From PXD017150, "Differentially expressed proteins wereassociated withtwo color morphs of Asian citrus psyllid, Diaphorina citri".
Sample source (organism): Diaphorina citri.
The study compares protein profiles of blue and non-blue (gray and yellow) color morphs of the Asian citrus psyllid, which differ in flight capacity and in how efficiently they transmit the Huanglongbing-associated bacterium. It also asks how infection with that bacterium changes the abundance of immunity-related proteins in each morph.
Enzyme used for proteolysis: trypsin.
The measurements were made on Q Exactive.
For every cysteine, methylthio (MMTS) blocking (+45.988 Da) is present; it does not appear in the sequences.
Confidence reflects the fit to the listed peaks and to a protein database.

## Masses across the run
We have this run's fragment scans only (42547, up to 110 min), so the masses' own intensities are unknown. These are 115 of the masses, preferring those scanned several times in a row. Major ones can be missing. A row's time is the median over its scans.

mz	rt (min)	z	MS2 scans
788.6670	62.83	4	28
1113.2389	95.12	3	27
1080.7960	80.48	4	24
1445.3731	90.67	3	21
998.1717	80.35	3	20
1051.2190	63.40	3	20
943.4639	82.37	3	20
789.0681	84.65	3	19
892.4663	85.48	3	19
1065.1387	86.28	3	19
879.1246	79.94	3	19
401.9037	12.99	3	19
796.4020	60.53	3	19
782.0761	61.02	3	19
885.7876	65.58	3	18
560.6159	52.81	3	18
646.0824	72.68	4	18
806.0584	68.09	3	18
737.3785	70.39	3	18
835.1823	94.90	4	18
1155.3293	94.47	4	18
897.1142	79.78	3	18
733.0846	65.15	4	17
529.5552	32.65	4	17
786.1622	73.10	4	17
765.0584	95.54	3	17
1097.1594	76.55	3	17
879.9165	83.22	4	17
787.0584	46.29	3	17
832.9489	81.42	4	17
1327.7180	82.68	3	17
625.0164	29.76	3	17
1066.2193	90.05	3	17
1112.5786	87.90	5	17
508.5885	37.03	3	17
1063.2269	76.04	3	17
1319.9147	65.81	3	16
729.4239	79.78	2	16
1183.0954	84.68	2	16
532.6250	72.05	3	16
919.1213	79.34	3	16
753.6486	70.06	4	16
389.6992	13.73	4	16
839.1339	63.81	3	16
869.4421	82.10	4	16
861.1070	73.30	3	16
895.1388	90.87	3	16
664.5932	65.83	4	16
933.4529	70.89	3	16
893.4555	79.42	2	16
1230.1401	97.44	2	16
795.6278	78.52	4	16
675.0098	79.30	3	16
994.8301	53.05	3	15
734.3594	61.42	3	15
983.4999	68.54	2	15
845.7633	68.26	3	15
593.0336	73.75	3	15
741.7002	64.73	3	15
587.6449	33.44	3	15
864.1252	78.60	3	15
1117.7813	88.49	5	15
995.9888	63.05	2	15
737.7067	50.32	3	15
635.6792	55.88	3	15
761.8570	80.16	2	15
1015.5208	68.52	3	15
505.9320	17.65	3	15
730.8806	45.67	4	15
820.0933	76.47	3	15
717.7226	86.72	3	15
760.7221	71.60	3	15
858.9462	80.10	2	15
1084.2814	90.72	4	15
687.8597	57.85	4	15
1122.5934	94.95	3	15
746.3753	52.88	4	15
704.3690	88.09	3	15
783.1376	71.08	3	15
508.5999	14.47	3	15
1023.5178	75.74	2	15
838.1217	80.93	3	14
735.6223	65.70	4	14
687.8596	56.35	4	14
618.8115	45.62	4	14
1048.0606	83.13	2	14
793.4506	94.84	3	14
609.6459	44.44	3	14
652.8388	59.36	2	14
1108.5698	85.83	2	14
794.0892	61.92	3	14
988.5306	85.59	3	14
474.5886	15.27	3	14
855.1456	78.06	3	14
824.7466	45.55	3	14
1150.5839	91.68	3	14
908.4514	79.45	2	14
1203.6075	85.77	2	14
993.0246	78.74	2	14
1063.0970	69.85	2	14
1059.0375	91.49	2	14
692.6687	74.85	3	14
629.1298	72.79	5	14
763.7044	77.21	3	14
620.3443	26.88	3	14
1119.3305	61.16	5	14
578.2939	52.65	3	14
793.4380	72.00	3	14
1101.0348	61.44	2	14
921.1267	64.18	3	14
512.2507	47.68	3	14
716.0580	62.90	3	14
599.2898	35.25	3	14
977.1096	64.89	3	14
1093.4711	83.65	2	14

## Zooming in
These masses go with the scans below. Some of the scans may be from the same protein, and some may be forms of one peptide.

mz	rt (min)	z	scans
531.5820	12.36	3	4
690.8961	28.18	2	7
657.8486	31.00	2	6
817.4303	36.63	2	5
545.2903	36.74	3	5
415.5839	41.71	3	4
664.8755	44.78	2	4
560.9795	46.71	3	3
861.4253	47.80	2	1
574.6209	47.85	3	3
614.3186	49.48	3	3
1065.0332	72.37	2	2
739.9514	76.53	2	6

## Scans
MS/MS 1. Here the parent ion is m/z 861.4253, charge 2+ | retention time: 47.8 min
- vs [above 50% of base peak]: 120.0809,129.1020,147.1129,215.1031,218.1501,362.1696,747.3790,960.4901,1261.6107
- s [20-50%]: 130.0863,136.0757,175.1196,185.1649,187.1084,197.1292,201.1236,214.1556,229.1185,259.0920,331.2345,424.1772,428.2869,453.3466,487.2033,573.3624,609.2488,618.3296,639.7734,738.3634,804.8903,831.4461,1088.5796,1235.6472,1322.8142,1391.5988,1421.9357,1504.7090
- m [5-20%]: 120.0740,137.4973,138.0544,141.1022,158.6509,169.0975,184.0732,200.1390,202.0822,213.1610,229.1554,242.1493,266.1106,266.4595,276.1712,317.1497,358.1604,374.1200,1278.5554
Candidate: LDEEFKEEEELLAK, 0.99
Peak annotations: {"120.08": "imm F", "129.10": "y1-H2O", "130.09": "y1-NH3", "147.11": "y1", "200.14": "y2-H2O", "201.12": "a2", "218.15": "y2", "229.12": "b2", "259.09": "internal EE", "276.17": "internal FK", "331.23": "y3", "358.16": "b3", "374.12": "internal DEE", "487.20": "b4", "573.36": "y5", "618.33": "y10++", "639.77": "b10++", "738.36": "y12-H2O++", "747.38": "y12++", "804.89": "y13++", "831.45": "y7", "960.49": "y8", "1088.58": "y9", "1235.65": "y10", "1504.71": "b12"}

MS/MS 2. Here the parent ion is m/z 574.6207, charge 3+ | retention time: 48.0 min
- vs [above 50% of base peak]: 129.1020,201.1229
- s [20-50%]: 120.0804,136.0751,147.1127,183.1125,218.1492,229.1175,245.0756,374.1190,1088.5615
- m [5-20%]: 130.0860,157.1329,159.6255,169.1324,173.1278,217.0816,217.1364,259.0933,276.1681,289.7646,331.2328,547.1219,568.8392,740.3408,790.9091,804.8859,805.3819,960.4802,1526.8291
Same neutral mass as scan 1, at another charge and at about the same time. Recurring here: scan 1's b2, y1, y2, y3, y8 and y13++.
Candidate: LDEEFKEEEELLAK, 0.90
Peak annotations: {"120.08": "imm F", "129.10": "y1-H2O", "130.09": "y1-NH3", "147.11": "y1", "201.12": "a2", "217.08": "internal DE-CO", "218.15": "y2", "229.12": "b2", "245.08": "internal DE", "259.09": "internal EE", "276.17": "internal FK", "331.23": "y3", "374.12": "internal DEE", "804.89": "y13++", "805.38": "y13++ iso1", "960.48": "y8"}

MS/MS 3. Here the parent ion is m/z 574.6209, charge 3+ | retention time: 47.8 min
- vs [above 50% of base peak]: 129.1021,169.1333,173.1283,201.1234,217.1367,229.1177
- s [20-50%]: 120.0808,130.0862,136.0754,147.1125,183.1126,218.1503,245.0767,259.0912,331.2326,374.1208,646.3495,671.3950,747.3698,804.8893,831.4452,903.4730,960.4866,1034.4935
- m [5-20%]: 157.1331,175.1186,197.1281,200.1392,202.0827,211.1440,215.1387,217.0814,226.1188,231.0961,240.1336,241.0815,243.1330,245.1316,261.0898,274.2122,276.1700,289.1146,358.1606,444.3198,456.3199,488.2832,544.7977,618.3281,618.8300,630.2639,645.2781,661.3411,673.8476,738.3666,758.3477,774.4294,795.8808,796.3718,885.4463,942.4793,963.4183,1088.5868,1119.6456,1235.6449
Same precursor as scan 2 and at about the same time. Recurring here: that scan's b2, y1, y2, y3, y8 and y13++.
Candidate: LDEEFKEEEELLAK, 0.99
Peak annotations: {"120.08": "imm F", "129.10": "y1-H2O", "130.09": "y1-NH3", "147.11": "y1", "200.14": "y2-H2O", "201.12": "a2", "218.15": "y2", "229.12": "b2", "331.23": "y3", "358.16": "b3", "374.12": "internal DEE", "444.32": "y4", "544.80": "y9++", "618.33": "y10++", "618.83": "y10++ iso1", "673.85": "y11-H2O++", "738.37": "y12-H2O++", "747.37": "y12++", "795.88": "y13-H2O++", "796.37": "y13-NH3++", "804.89": "y13++", "831.45": "y7", "942.48": "y8-H2O", "960.49": "y8", "1088.59": "y9", "1235.64": "y10"}

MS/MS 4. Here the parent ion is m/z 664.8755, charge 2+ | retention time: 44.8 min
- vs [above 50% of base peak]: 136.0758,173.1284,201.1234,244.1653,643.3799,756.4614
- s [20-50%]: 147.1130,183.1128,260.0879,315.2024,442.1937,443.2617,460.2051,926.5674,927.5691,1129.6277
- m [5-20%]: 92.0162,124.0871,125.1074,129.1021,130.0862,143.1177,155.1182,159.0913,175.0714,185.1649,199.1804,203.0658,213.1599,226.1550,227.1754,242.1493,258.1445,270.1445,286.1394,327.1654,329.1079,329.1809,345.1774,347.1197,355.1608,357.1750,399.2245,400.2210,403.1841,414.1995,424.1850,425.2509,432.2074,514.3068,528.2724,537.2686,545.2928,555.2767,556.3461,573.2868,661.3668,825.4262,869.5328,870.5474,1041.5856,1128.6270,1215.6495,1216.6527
Candidate: LSSDGILSIQAPK, 0.99
Peak annotations: {"129.10": "y1-H2O", "130.09": "y1-NH3", "147.11": "y1", "173.13": "a2", "175.07": "internal SS", "183.11": "b2-H2O", "199.18": "internal IL-CO", "201.12": "b2", "203.07": "internal SD", "226.16": "y2-H2O", "227.18": "internal IL", "242.15": "internal IQ", "244.17": "y2", "260.09": "internal SDG", "270.14": "b3-H2O", "286.14": "internal DGI", "315.20": "y3", "329.18": "internal SIQ", "347.12": "internal SSDG", "399.22": "internal DGIL", "400.22": "internal SIQA", "403.18": "b4", "425.25": "y4-H2O", "432.21": "a5", "442.19": "b5-H2O", "443.26": "y4", "460.21": "b5", "545.29": "a6", "555.28": "b6-H2O", "556.35": "y5", "573.29": "b6", "643.38": "y6", "756.46": "y7", "926.57": "y9", "1041.59": "y10", "1128.63": "y11", "1215.65": "y12"}

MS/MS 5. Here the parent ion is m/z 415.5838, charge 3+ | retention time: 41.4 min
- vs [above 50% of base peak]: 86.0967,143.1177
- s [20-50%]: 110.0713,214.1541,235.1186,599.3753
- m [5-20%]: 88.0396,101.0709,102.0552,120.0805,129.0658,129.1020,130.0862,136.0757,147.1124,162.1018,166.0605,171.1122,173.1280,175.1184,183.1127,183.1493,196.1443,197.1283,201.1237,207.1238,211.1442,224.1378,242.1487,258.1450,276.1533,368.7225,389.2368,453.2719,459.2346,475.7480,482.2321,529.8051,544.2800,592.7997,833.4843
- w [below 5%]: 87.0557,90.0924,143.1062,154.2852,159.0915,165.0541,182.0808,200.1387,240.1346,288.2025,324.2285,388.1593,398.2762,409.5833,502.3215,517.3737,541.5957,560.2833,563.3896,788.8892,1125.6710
Candidate: GLQLPHPLLEK, 0.99
Peak annotations: {"86.10": "imm L/I", "101.07": "imm Q", "102.06": "imm E", "110.07": "imm H", "129.10": "y1-H2O", "130.09": "y1-NH3", "143.12": "a2", "147.11": "y1", "171.11": "b2", "183.15": "internal LP-CO", "207.12": "internal PH-CO", "211.14": "internal LP", "214.15": "internal LQ-CO", "235.12": "internal PH", "242.15": "internal LQ", "258.15": "y2-H2O", "276.15": "y2", "324.23": "internal PLL", "368.72": "y6++", "389.24": "y3", "409.58": "precursor-H2O+++", "453.27": "internal PLLE", "502.32": "y4", "599.38": "y5", "833.48": "y7"}

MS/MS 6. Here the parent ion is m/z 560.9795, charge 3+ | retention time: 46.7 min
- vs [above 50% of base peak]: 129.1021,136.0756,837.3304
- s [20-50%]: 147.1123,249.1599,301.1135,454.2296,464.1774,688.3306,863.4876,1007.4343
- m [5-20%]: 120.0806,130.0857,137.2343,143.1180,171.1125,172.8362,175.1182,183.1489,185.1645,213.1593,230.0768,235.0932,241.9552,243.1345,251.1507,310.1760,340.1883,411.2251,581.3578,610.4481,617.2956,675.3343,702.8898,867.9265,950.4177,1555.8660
Candidate: LYDNAIKPLEITYK, 0.90
Peak annotations: {"129.10": "y1-H2O", "130.09": "y1-NH3", "136.08": "imm Y", "147.11": "y1", "249.16": "a2", "301.11": "internal DNA", "310.18": "y2", "340.19": "internal PLE", "411.23": "y3", "464.18": "internal YDNA", "702.89": "y12++", "863.49": "y7"}

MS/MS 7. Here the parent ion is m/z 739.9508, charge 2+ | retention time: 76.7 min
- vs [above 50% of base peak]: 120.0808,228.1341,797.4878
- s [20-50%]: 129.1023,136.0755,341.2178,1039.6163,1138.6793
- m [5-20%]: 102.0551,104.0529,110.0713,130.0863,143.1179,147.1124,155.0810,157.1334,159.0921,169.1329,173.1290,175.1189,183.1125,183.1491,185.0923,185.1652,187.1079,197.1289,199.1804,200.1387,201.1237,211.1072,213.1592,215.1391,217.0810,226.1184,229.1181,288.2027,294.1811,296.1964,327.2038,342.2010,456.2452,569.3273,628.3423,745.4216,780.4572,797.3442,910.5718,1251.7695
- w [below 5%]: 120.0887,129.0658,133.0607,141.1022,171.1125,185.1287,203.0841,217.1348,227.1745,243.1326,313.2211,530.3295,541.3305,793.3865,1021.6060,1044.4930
Candidate: INIVEIPGILEIR, 0.99
Peak annotations: {"102.06": "imm E", "143.12": "internal GI-CO", "155.08": "internal PG", "171.11": "internal GI", "175.12": "y1", "185.17": "internal IV-CO", "199.18": "internal IL-CO", "200.14": "a2", "201.12": "internal VE-CO", "211.11": "b2-NH3", "213.16": "internal IV", "215.14": "internal EI-CO", "227.17": "internal IL", "228.13": "b2", "229.12": "internal VE", "243.13": "internal EI", "288.20": "y2", "313.22": "a3", "327.20": "internal NIV", "341.22": "b3", "342.20": "internal IVE", "456.25": "internal NIVE", "530.33": "y4", "541.33": "a5", "569.33": "b5", "780.46": "y7-NH3", "797.49": "y7", "910.57": "y8", "1021.61": "y9-H2O", "1039.62": "y9", "1138.68": "y10", "1251.77": "y11"}

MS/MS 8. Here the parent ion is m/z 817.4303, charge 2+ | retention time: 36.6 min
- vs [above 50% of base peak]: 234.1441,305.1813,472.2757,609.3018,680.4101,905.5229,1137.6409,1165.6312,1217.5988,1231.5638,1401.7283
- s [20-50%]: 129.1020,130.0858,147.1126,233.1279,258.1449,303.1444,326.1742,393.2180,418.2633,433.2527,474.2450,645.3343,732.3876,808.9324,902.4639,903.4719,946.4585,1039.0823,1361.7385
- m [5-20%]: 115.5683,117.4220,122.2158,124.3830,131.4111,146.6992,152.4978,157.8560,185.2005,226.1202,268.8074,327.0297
Candidate: YRIPDSVDAQAIASK, 0.99
Peak annotations: {"129.10": "y1-H2O", "130.09": "y1-NH3", "147.11": "y1", "234.14": "y2", "303.14": "b2-NH3", "305.18": "y3", "418.26": "y4", "433.25": "b3", "472.28": "y5-NH3", "645.33": "b5", "946.46": "b8"}

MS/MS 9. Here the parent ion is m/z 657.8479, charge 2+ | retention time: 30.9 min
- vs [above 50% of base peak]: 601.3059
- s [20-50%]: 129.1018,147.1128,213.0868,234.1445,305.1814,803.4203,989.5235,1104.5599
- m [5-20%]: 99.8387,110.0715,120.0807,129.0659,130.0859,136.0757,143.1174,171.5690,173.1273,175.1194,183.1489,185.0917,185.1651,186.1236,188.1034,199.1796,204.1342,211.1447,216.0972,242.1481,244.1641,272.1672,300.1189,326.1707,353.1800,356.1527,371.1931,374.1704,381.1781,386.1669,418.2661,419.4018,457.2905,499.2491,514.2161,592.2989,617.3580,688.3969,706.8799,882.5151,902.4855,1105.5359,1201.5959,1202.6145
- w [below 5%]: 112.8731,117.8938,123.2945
Relative to scan 8, this peptide measures about 319.16 Da lighter. Recurring here: that scan's y1, y2, y3 and y4. Moved by the same mass: that scan's b5 to 326.17 (b3 here).
Candidate: IPDSVDAQAIASK, 0.99
Peak annotations: {"129.10": "y1-H2O", "130.09": "y1-NH3", "147.11": "y1", "183.15": "a2", "185.09": "internal PD-CO", "211.14": "b2", "213.09": "internal PD", "234.14": "y2", "300.12": "internal PDS", "305.18": "y3", "326.17": "b3", "386.17": "internal DAQA", "418.27": "y4", "514.22": "internal PDSVD", "592.30": "y12-H2O++", "601.31": "y12++", "617.36": "y6", "688.40": "y7", "803.42": "y8", "902.49": "y9", "989.52": "y10", "1104.56": "y11", "1201.60": "y12"}

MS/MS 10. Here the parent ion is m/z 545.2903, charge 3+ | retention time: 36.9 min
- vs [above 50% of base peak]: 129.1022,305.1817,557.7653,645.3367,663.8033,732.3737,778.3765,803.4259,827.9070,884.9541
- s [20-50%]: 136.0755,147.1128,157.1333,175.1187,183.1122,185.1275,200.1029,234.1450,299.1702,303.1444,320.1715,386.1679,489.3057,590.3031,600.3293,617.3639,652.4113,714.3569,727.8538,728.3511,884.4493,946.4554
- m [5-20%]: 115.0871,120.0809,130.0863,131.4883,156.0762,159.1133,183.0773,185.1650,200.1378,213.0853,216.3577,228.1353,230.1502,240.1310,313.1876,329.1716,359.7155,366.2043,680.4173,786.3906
The same neutral mass as scan 8, at another charge and at about the same time. Shared peaks include that scan's b5, b8, y1, y2 and y3.
Candidate: YRIPDSVDAQAIASK, 0.99
Peak annotations: {"129.10": "y1-H2O", "130.09": "y1-NH3", "136.08": "imm Y", "147.11": "y1", "234.15": "y2", "303.14": "b2-NH3", "305.18": "y3", "313.19": "internal QAI", "320.17": "b2", "386.17": "internal DAQA", "489.31": "y5", "600.33": "y6-NH3", "617.36": "y6", "645.34": "b5", "714.36": "b6-H2O", "732.37": "b6", "803.43": "y8", "946.46": "b8"}

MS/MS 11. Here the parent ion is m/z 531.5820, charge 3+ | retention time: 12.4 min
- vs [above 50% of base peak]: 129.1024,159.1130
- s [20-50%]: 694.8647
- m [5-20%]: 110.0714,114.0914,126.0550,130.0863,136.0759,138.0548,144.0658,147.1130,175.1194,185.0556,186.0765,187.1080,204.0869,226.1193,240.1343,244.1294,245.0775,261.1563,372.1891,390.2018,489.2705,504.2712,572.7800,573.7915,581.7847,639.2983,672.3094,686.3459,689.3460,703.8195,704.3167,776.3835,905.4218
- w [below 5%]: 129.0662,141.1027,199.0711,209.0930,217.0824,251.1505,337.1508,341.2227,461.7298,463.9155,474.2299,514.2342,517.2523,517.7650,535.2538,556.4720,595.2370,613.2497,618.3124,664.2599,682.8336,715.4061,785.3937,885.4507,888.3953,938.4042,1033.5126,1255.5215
Candidate: SVEDEKESAEVENK, 0.99
Peak annotations: {"129.10": "y1-H2O", "130.09": "y1-NH3", "147.11": "y1", "159.11": "a2", "187.11": "b2", "199.07": "internal ES-H2O", "217.08": "internal ES", "244.13": "y2-NH3", "245.08": "internal ED", "261.16": "y2", "372.19": "y3-H2O", "390.20": "y3", "489.27": "y4", "572.78": "y10-H2O++", "581.78": "y10++", "618.31": "y5", "639.30": "y11++", "689.35": "y6", "703.82": "y12++", "704.32": "y12++ iso1", "776.38": "y7", "888.40": "y8-NH3", "905.42": "y8", "1033.51": "y9"}

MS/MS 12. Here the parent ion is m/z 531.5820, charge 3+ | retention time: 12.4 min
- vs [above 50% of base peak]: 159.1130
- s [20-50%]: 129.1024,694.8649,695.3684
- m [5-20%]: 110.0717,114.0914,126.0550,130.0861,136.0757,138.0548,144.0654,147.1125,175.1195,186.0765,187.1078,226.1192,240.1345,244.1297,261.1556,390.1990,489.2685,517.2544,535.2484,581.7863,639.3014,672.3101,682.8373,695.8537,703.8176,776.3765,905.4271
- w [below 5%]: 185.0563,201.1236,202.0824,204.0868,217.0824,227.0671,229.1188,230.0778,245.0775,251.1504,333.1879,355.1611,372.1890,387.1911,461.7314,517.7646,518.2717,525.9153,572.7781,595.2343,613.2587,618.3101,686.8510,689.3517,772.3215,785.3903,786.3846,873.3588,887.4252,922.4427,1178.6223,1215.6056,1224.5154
The same precursor as scan 11 and at about the same time. The peaks in common include that scan's y4, y5, y6, y7, y8, y10++, y11++ and y12++.
Candidate: SVEDEKESAEVENK, 0.99
Peak annotations: {"129.10": "y1-H2O", "130.09": "y1-NH3", "147.11": "y1", "159.11": "a2", "187.11": "b2", "201.12": "internal VE-CO", "217.08": "internal ES", "227.07": "internal ED-H2O", "229.12": "internal VE", "244.13": "y2-NH3", "245.08": "internal ED", "261.16": "y2", "372.19": "y3-H2O", "387.19": "internal EKE", "390.20": "y3", "489.27": "y4", "517.25": "y9++", "525.92": "precursor-NH3+++", "572.78": "y10-H2O++", "581.79": "y10++", "618.31": "y5", "639.30": "y11++", "672.31": "y6-NH3", "689.35": "y6", "703.82": "y12++", "776.38": "y7", "887.43": "y8-H2O", "905.43": "y8"}

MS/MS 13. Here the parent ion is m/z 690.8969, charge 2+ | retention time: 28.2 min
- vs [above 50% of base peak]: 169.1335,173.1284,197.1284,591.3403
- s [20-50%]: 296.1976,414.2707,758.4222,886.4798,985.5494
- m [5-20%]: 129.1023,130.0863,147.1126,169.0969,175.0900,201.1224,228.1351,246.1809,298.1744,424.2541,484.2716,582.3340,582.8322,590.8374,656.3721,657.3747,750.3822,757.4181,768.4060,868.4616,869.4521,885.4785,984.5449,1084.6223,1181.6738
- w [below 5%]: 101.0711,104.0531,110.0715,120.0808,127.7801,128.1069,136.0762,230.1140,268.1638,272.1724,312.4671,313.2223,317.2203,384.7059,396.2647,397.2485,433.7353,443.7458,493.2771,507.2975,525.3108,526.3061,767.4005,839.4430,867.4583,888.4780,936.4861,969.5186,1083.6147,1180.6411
Candidate: SIPVVQTNQPAVK, 0.99
Peak annotations: {"101.07": "imm Q", "129.10": "y1-H2O", "130.09": "y1-NH3", "147.11": "y1", "173.13": "a2", "201.12": "b2", "246.18": "y2", "268.16": "internal PAV", "296.20": "internal PVV", "298.17": "b3", "317.22": "y3", "397.25": "b4", "414.27": "y4", "424.25": "internal PVVQ", "590.84": "y11++", "656.37": "y6", "757.42": "y7", "885.48": "y8", "984.54": "y9", "1083.61": "y10"}

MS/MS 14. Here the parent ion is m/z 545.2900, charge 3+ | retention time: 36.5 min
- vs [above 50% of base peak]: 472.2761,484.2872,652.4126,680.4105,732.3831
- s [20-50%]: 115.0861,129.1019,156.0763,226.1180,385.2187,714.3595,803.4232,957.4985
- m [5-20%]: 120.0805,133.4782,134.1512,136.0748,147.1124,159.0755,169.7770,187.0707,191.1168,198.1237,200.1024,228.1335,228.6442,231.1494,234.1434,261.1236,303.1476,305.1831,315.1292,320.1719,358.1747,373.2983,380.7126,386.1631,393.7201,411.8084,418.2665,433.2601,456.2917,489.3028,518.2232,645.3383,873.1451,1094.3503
Same precursor as scan 10 and at about the same time. Shared peaks include scan 10's b2, b5, y1, y2, y3, y5 and y8.
Candidate: YRIPDSVDAQAIASK, 0.99
Peak annotations: {"129.10": "y1-H2O", "136.07": "imm Y", "147.11": "y1", "234.14": "y2", "303.15": "b2-NH3", "305.18": "y3", "315.13": "internal DAQ", "320.17": "b2", "358.17": "b6-NH3++", "418.27": "y4", "433.26": "b3", "472.28": "y5-NH3", "489.30": "y5", "645.34": "b5", "714.36": "b6-H2O", "803.42": "y8"}

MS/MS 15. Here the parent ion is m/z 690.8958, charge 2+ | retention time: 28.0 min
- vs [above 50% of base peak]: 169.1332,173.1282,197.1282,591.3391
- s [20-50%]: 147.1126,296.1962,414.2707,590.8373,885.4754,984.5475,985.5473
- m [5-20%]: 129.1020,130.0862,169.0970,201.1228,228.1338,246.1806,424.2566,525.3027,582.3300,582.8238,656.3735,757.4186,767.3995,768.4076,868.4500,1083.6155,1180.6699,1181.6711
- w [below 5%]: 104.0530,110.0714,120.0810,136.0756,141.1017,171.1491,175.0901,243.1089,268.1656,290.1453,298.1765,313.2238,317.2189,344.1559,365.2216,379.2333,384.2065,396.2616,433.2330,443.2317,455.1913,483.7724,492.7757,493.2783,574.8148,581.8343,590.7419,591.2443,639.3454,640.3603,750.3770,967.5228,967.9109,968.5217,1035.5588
The same precursor as scan 13 and at about the same time. Recurring here: scan 13's y3, y4, y6, y7, y8, y9, y10 and y11++.
Candidate: SIPVVQTNQPAVK, 0.99
Peak annotations: {"129.10": "y1-H2O", "130.09": "y1-NH3", "141.10": "internal PA-CO", "147.11": "y1", "169.10": "internal PA", "169.13": "internal PV-CO", "173.13": "a2", "197.13": "internal PV", "201.12": "b2", "228.13": "internal VQ", "243.11": "internal NQ", "246.18": "y2", "268.17": "internal PAV", "296.20": "internal PVV", "298.18": "b3", "317.22": "y3", "344.16": "internal QTN", "379.23": "b4-H2O", "396.26": "y4-H2O", "414.27": "y4", "424.26": "internal PVVQ", "483.77": "y9-H2O++", "492.78": "y9++", "493.28": "y9++ iso1", "525.30": "y5-NH3", "581.83": "y11-H2O++", "582.33": "y11-NH3++", "590.84": "y11++", "639.35": "y6-NH3", "656.37": "y6", "757.42": "y7", "868.45": "y8-NH3", "885.48": "y8", "967.52": "b9", "968.52": "b9 iso1", "984.55": "y9", "1083.62": "y10", "1180.67": "y11", "1181.67": "y11 iso1"}

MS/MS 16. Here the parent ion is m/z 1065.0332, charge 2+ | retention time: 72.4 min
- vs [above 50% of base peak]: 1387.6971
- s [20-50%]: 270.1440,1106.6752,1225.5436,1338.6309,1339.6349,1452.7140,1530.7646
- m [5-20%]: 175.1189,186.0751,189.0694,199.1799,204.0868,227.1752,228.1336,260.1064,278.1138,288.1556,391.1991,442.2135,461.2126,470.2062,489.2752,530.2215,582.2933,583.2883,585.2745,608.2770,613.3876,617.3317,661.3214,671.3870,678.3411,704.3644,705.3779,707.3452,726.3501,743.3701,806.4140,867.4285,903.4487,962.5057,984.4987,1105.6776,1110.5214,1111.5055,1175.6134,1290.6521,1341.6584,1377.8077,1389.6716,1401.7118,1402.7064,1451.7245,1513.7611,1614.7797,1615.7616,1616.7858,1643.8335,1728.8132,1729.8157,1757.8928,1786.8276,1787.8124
Candidate: SSIINYLLDNEYSQNSLR, 0.99
Peak annotations: {"175.12": "y1", "270.14": "b3-H2O", "288.16": "b3", "391.20": "internal INY", "489.28": "y4", "617.33": "y5", "661.32": "b6-NH3", "678.34": "b6", "704.36": "y6", "726.35": "y12++", "867.43": "y7", "1110.52": "y9", "1225.54": "y10", "1338.63": "y11", "1339.63": "y11 iso1", "1451.72": "y12", "1614.78": "y13", "1728.81": "y14", "1729.82": "y14 iso1"}

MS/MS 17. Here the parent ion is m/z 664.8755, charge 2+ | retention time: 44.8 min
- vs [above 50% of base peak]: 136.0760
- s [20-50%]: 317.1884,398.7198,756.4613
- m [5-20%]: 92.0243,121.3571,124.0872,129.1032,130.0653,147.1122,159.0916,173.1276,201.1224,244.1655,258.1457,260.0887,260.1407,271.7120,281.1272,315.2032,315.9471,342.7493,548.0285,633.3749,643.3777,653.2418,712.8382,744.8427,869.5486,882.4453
Same precursor as scan 4 and at about the same time. The peaks in common include that scan's b2, y1, y2, y3, y6 and y7.
Candidate: LSSDGILSIQAPK, 0.99
Peak annotations: {"129.10": "y1-H2O", "147.11": "y1", "173.13": "a2", "201.12": "b2", "244.17": "y2", "260.09": "internal SDG", "315.20": "y3", "643.38": "y6", "756.46": "y7", "869.55": "y8"}

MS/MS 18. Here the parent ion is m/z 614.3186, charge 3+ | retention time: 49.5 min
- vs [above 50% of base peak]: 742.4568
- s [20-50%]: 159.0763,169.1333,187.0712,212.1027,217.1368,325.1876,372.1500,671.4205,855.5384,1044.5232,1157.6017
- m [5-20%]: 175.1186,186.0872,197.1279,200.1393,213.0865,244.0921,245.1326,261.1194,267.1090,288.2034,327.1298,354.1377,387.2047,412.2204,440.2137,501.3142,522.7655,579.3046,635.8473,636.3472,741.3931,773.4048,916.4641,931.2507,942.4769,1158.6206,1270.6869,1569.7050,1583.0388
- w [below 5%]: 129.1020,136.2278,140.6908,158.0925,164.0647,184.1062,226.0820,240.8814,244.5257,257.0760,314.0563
Candidate: unassigned

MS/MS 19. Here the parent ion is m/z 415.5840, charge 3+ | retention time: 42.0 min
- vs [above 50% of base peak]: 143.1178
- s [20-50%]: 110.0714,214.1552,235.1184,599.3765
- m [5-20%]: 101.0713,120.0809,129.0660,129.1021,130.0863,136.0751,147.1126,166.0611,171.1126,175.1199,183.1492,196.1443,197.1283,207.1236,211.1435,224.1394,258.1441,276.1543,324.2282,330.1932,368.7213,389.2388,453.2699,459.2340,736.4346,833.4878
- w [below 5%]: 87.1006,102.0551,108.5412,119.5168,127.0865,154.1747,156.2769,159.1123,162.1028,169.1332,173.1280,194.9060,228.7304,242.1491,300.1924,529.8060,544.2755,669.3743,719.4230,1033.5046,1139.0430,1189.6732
The same precursor as scan 5. Shared peaks include scan 5's b2, y1, y2, y3, y5, y6++ and y7.
Candidate: GLQLPHPLLEK, 0.99
Peak annotations: {"101.07": "imm Q", "102.06": "imm E", "110.07": "imm H", "129.10": "y1-H2O", "130.09": "y1-NH3", "143.12": "a2", "147.11": "y1", "171.11": "b2", "183.15": "internal LP-CO", "207.12": "internal PH-CO", "211.14": "internal LP", "214.16": "internal LQ-CO", "235.12": "internal PH", "242.15": "internal LQ", "258.14": "y2-H2O", "276.15": "y2", "300.19": "y5++", "324.23": "internal PLL", "368.72": "y6++", "389.24": "y3", "453.27": "internal PLLE", "599.38": "y5", "736.43": "y6", "833.49": "y7"}

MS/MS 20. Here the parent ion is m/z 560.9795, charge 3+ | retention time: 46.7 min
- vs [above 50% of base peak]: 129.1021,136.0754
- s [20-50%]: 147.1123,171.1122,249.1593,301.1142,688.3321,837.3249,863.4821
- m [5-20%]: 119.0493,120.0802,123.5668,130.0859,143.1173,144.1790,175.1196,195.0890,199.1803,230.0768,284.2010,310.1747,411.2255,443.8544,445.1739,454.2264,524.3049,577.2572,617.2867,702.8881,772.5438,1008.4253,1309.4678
The same precursor as scan 6 and at about the same time. Recurring here: that scan's y1, y2, y3, y7 and y12++.
Candidate: LYDNAIKPLEITYK, 0.99
Peak annotations: {"129.10": "y1-H2O", "130.09": "y1-NH3", "136.08": "imm Y", "147.11": "y1", "230.08": "internal DN", "249.16": "a2", "301.11": "internal DNA", "310.17": "y2", "411.23": "y3", "524.30": "y4", "577.26": "b5", "702.89": "y12++", "863.48": "y7"}

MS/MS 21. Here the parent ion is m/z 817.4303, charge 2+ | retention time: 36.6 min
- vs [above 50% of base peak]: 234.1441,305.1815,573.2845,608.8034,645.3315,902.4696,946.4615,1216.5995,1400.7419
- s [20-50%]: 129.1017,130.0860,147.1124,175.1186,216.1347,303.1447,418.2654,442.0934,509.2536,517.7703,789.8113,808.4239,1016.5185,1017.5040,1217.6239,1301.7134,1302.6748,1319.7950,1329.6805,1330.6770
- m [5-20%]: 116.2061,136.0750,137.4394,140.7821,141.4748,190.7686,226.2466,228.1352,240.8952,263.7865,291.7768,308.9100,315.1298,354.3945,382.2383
The same precursor as scan 8 and at about the same time. The peaks in common include scan 8's b5, b8, y1, y2, y3 and y4.
Candidate: YRIPDSVDAQAIASK, 0.99
Peak annotations: {"129.10": "y1-H2O", "130.09": "y1-NH3", "136.08": "imm Y", "147.11": "y1", "216.13": "y2-H2O", "234.14": "y2", "303.14": "b2-NH3", "305.18": "y3", "315.13": "internal DAQ", "418.27": "y4", "509.25": "b9++", "573.28": "b10++", "608.80": "b11++", "645.33": "b5", "808.42": "precursor-H2O++", "946.46": "b8", "1017.50": "b9", "1216.60": "b11", "1329.68": "b12", "1330.68": "b12 iso1", "1400.74": "b13"}

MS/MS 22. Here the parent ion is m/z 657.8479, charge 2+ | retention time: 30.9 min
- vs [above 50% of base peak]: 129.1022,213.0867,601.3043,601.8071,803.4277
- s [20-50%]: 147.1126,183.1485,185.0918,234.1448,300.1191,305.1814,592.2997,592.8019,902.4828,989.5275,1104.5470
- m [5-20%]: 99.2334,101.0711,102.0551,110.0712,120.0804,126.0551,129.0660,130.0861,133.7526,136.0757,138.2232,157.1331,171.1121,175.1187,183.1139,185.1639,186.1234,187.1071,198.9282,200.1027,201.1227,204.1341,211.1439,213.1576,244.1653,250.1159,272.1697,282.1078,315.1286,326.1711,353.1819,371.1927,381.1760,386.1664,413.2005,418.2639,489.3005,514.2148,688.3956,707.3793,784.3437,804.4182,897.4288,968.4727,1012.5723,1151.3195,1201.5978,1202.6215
The same precursor as scan 9 and at about the same time. Shared peaks include scan 9's y4, y7, y8, y9, y10, y11, y12 and y12++.
Candidate: IPDSVDAQAIASK, 0.99
Peak annotations: {"101.07": "imm Q", "129.10": "y1-H2O", "130.09": "y1-NH3", "147.11": "y1", "183.15": "a2", "185.09": "internal PD-CO", "187.11": "internal SV", "200.10": "internal AQ", "211.14": "b2", "213.09": "internal PD", "234.14": "y2", "282.11": "internal PDS-H2O", "300.12": "internal PDS", "305.18": "y3", "315.13": "internal DAQ", "326.17": "b3", "386.17": "internal DAQA", "413.20": "b4", "418.26": "y4", "489.30": "y5", "514.21": "internal PDSVD", "592.30": "y12-H2O++", "592.80": "y12-H2O++ iso1", "601.30": "y12++", "601.81": "y12++ iso1", "688.40": "y7", "803.43": "y8", "897.43": "b9", "902.48": "y9", "989.53": "y10", "1104.55": "y11", "1201.60": "y12"}

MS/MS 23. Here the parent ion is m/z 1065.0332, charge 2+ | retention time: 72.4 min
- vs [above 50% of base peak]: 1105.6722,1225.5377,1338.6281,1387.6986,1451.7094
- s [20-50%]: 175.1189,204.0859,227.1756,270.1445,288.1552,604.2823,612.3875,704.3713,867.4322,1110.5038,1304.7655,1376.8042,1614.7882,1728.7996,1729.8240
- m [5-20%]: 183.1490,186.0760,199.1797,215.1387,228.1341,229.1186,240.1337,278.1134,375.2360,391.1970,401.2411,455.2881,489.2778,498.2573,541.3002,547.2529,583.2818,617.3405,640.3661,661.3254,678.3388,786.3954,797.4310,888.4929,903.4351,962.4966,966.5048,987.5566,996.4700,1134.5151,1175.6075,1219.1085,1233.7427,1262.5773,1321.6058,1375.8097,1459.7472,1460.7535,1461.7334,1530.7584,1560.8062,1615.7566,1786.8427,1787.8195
Same precursor as scan 16 and at about the same time. Shared peaks include that scan's y6, y7, y9, y10, y11, y12, y13 and y14.
Candidate: SSIINYLLDNEYSQNSLR, 0.99
Peak annotations: {"175.12": "y1", "199.18": "internal II-CO", "227.18": "internal II", "228.13": "internal IN", "229.12": "internal LD", "270.14": "b3-H2O", "278.11": "internal NY", "288.16": "b3", "375.24": "y3", "391.20": "internal INY", "401.24": "b4", "489.28": "y4", "498.26": "b5-NH3", "547.25": "y9-NH3++", "604.28": "y10-H2O++", "617.34": "y5", "661.33": "b6-NH3", "678.34": "b6", "704.37": "y6", "867.43": "y7", "996.47": "y8", "1110.50": "y9", "1225.54": "y10", "1321.61": "y11-NH3", "1338.63": "y11", "1451.71": "y12", "1614.79": "y13", "1728.80": "y14"}

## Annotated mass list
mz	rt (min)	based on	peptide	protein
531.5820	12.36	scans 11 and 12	SVEDEKESAEVENK	Sarcalumenin (A0A1S3CY59)
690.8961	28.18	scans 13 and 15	SIPVVQTNQPAVK	Alpha-crystallin A chain-like (A0A1S3D7B6)
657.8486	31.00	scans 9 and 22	IPDSVDAQAIASK	Alpha-crystallin A chain-like (A0A1S3D7B6)
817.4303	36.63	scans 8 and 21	YRIPDSVDAQAIASK	Alpha-crystallin A chain-like (A0A1S3D7B6)
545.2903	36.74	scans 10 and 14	YRIPDSVDAQAIASK	Alpha-crystallin A chain-like (A0A1S3D7B6)
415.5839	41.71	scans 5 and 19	GLQLPHPLLEK	Sarcalumenin (A0A1S3CY59)
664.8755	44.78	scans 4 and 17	LSSDGILSIQAPK	Alpha-crystallin A chain-like (A0A1S3D7B6)
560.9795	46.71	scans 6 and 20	LYDNAIKPLEITYK	Sarcalumenin (A0A1S3CY59)
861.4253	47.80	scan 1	LDEEFKEEEELLAK	Sarcalumenin (A0A1S3CY59)
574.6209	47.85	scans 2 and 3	LDEEFKEEEELLAK	Sarcalumenin (A0A1S3CY59)
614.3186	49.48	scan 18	unassigned	-
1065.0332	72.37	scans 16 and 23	SSIINYLLDNEYSQNSLR	Sarcalumenin (A0A1S3CY59)
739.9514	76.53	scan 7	INIVEIPGILEIR	Sarcalumenin (A0A1S3CY59)

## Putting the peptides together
- Scans 1, 2, 3, 5, 6, 7, 11, 12, 16, 19, 20 and 23: 6 peptides of Sarcalumenin (LOC103507509, A0A1S3CY59). These scans cover residues 156-169, 350-363, 375-388, 419-436 and 485-508 of its 778 residues.
- Scans 4, 8, 9, 10, 13, 14, 15, 17, 21 and 22: 4 peptides of Alpha-crystallin A chain-like (LOC103512951, A0A1S3D7B6). These scans cover residues 122-149 and 160-172 of its 189 residues.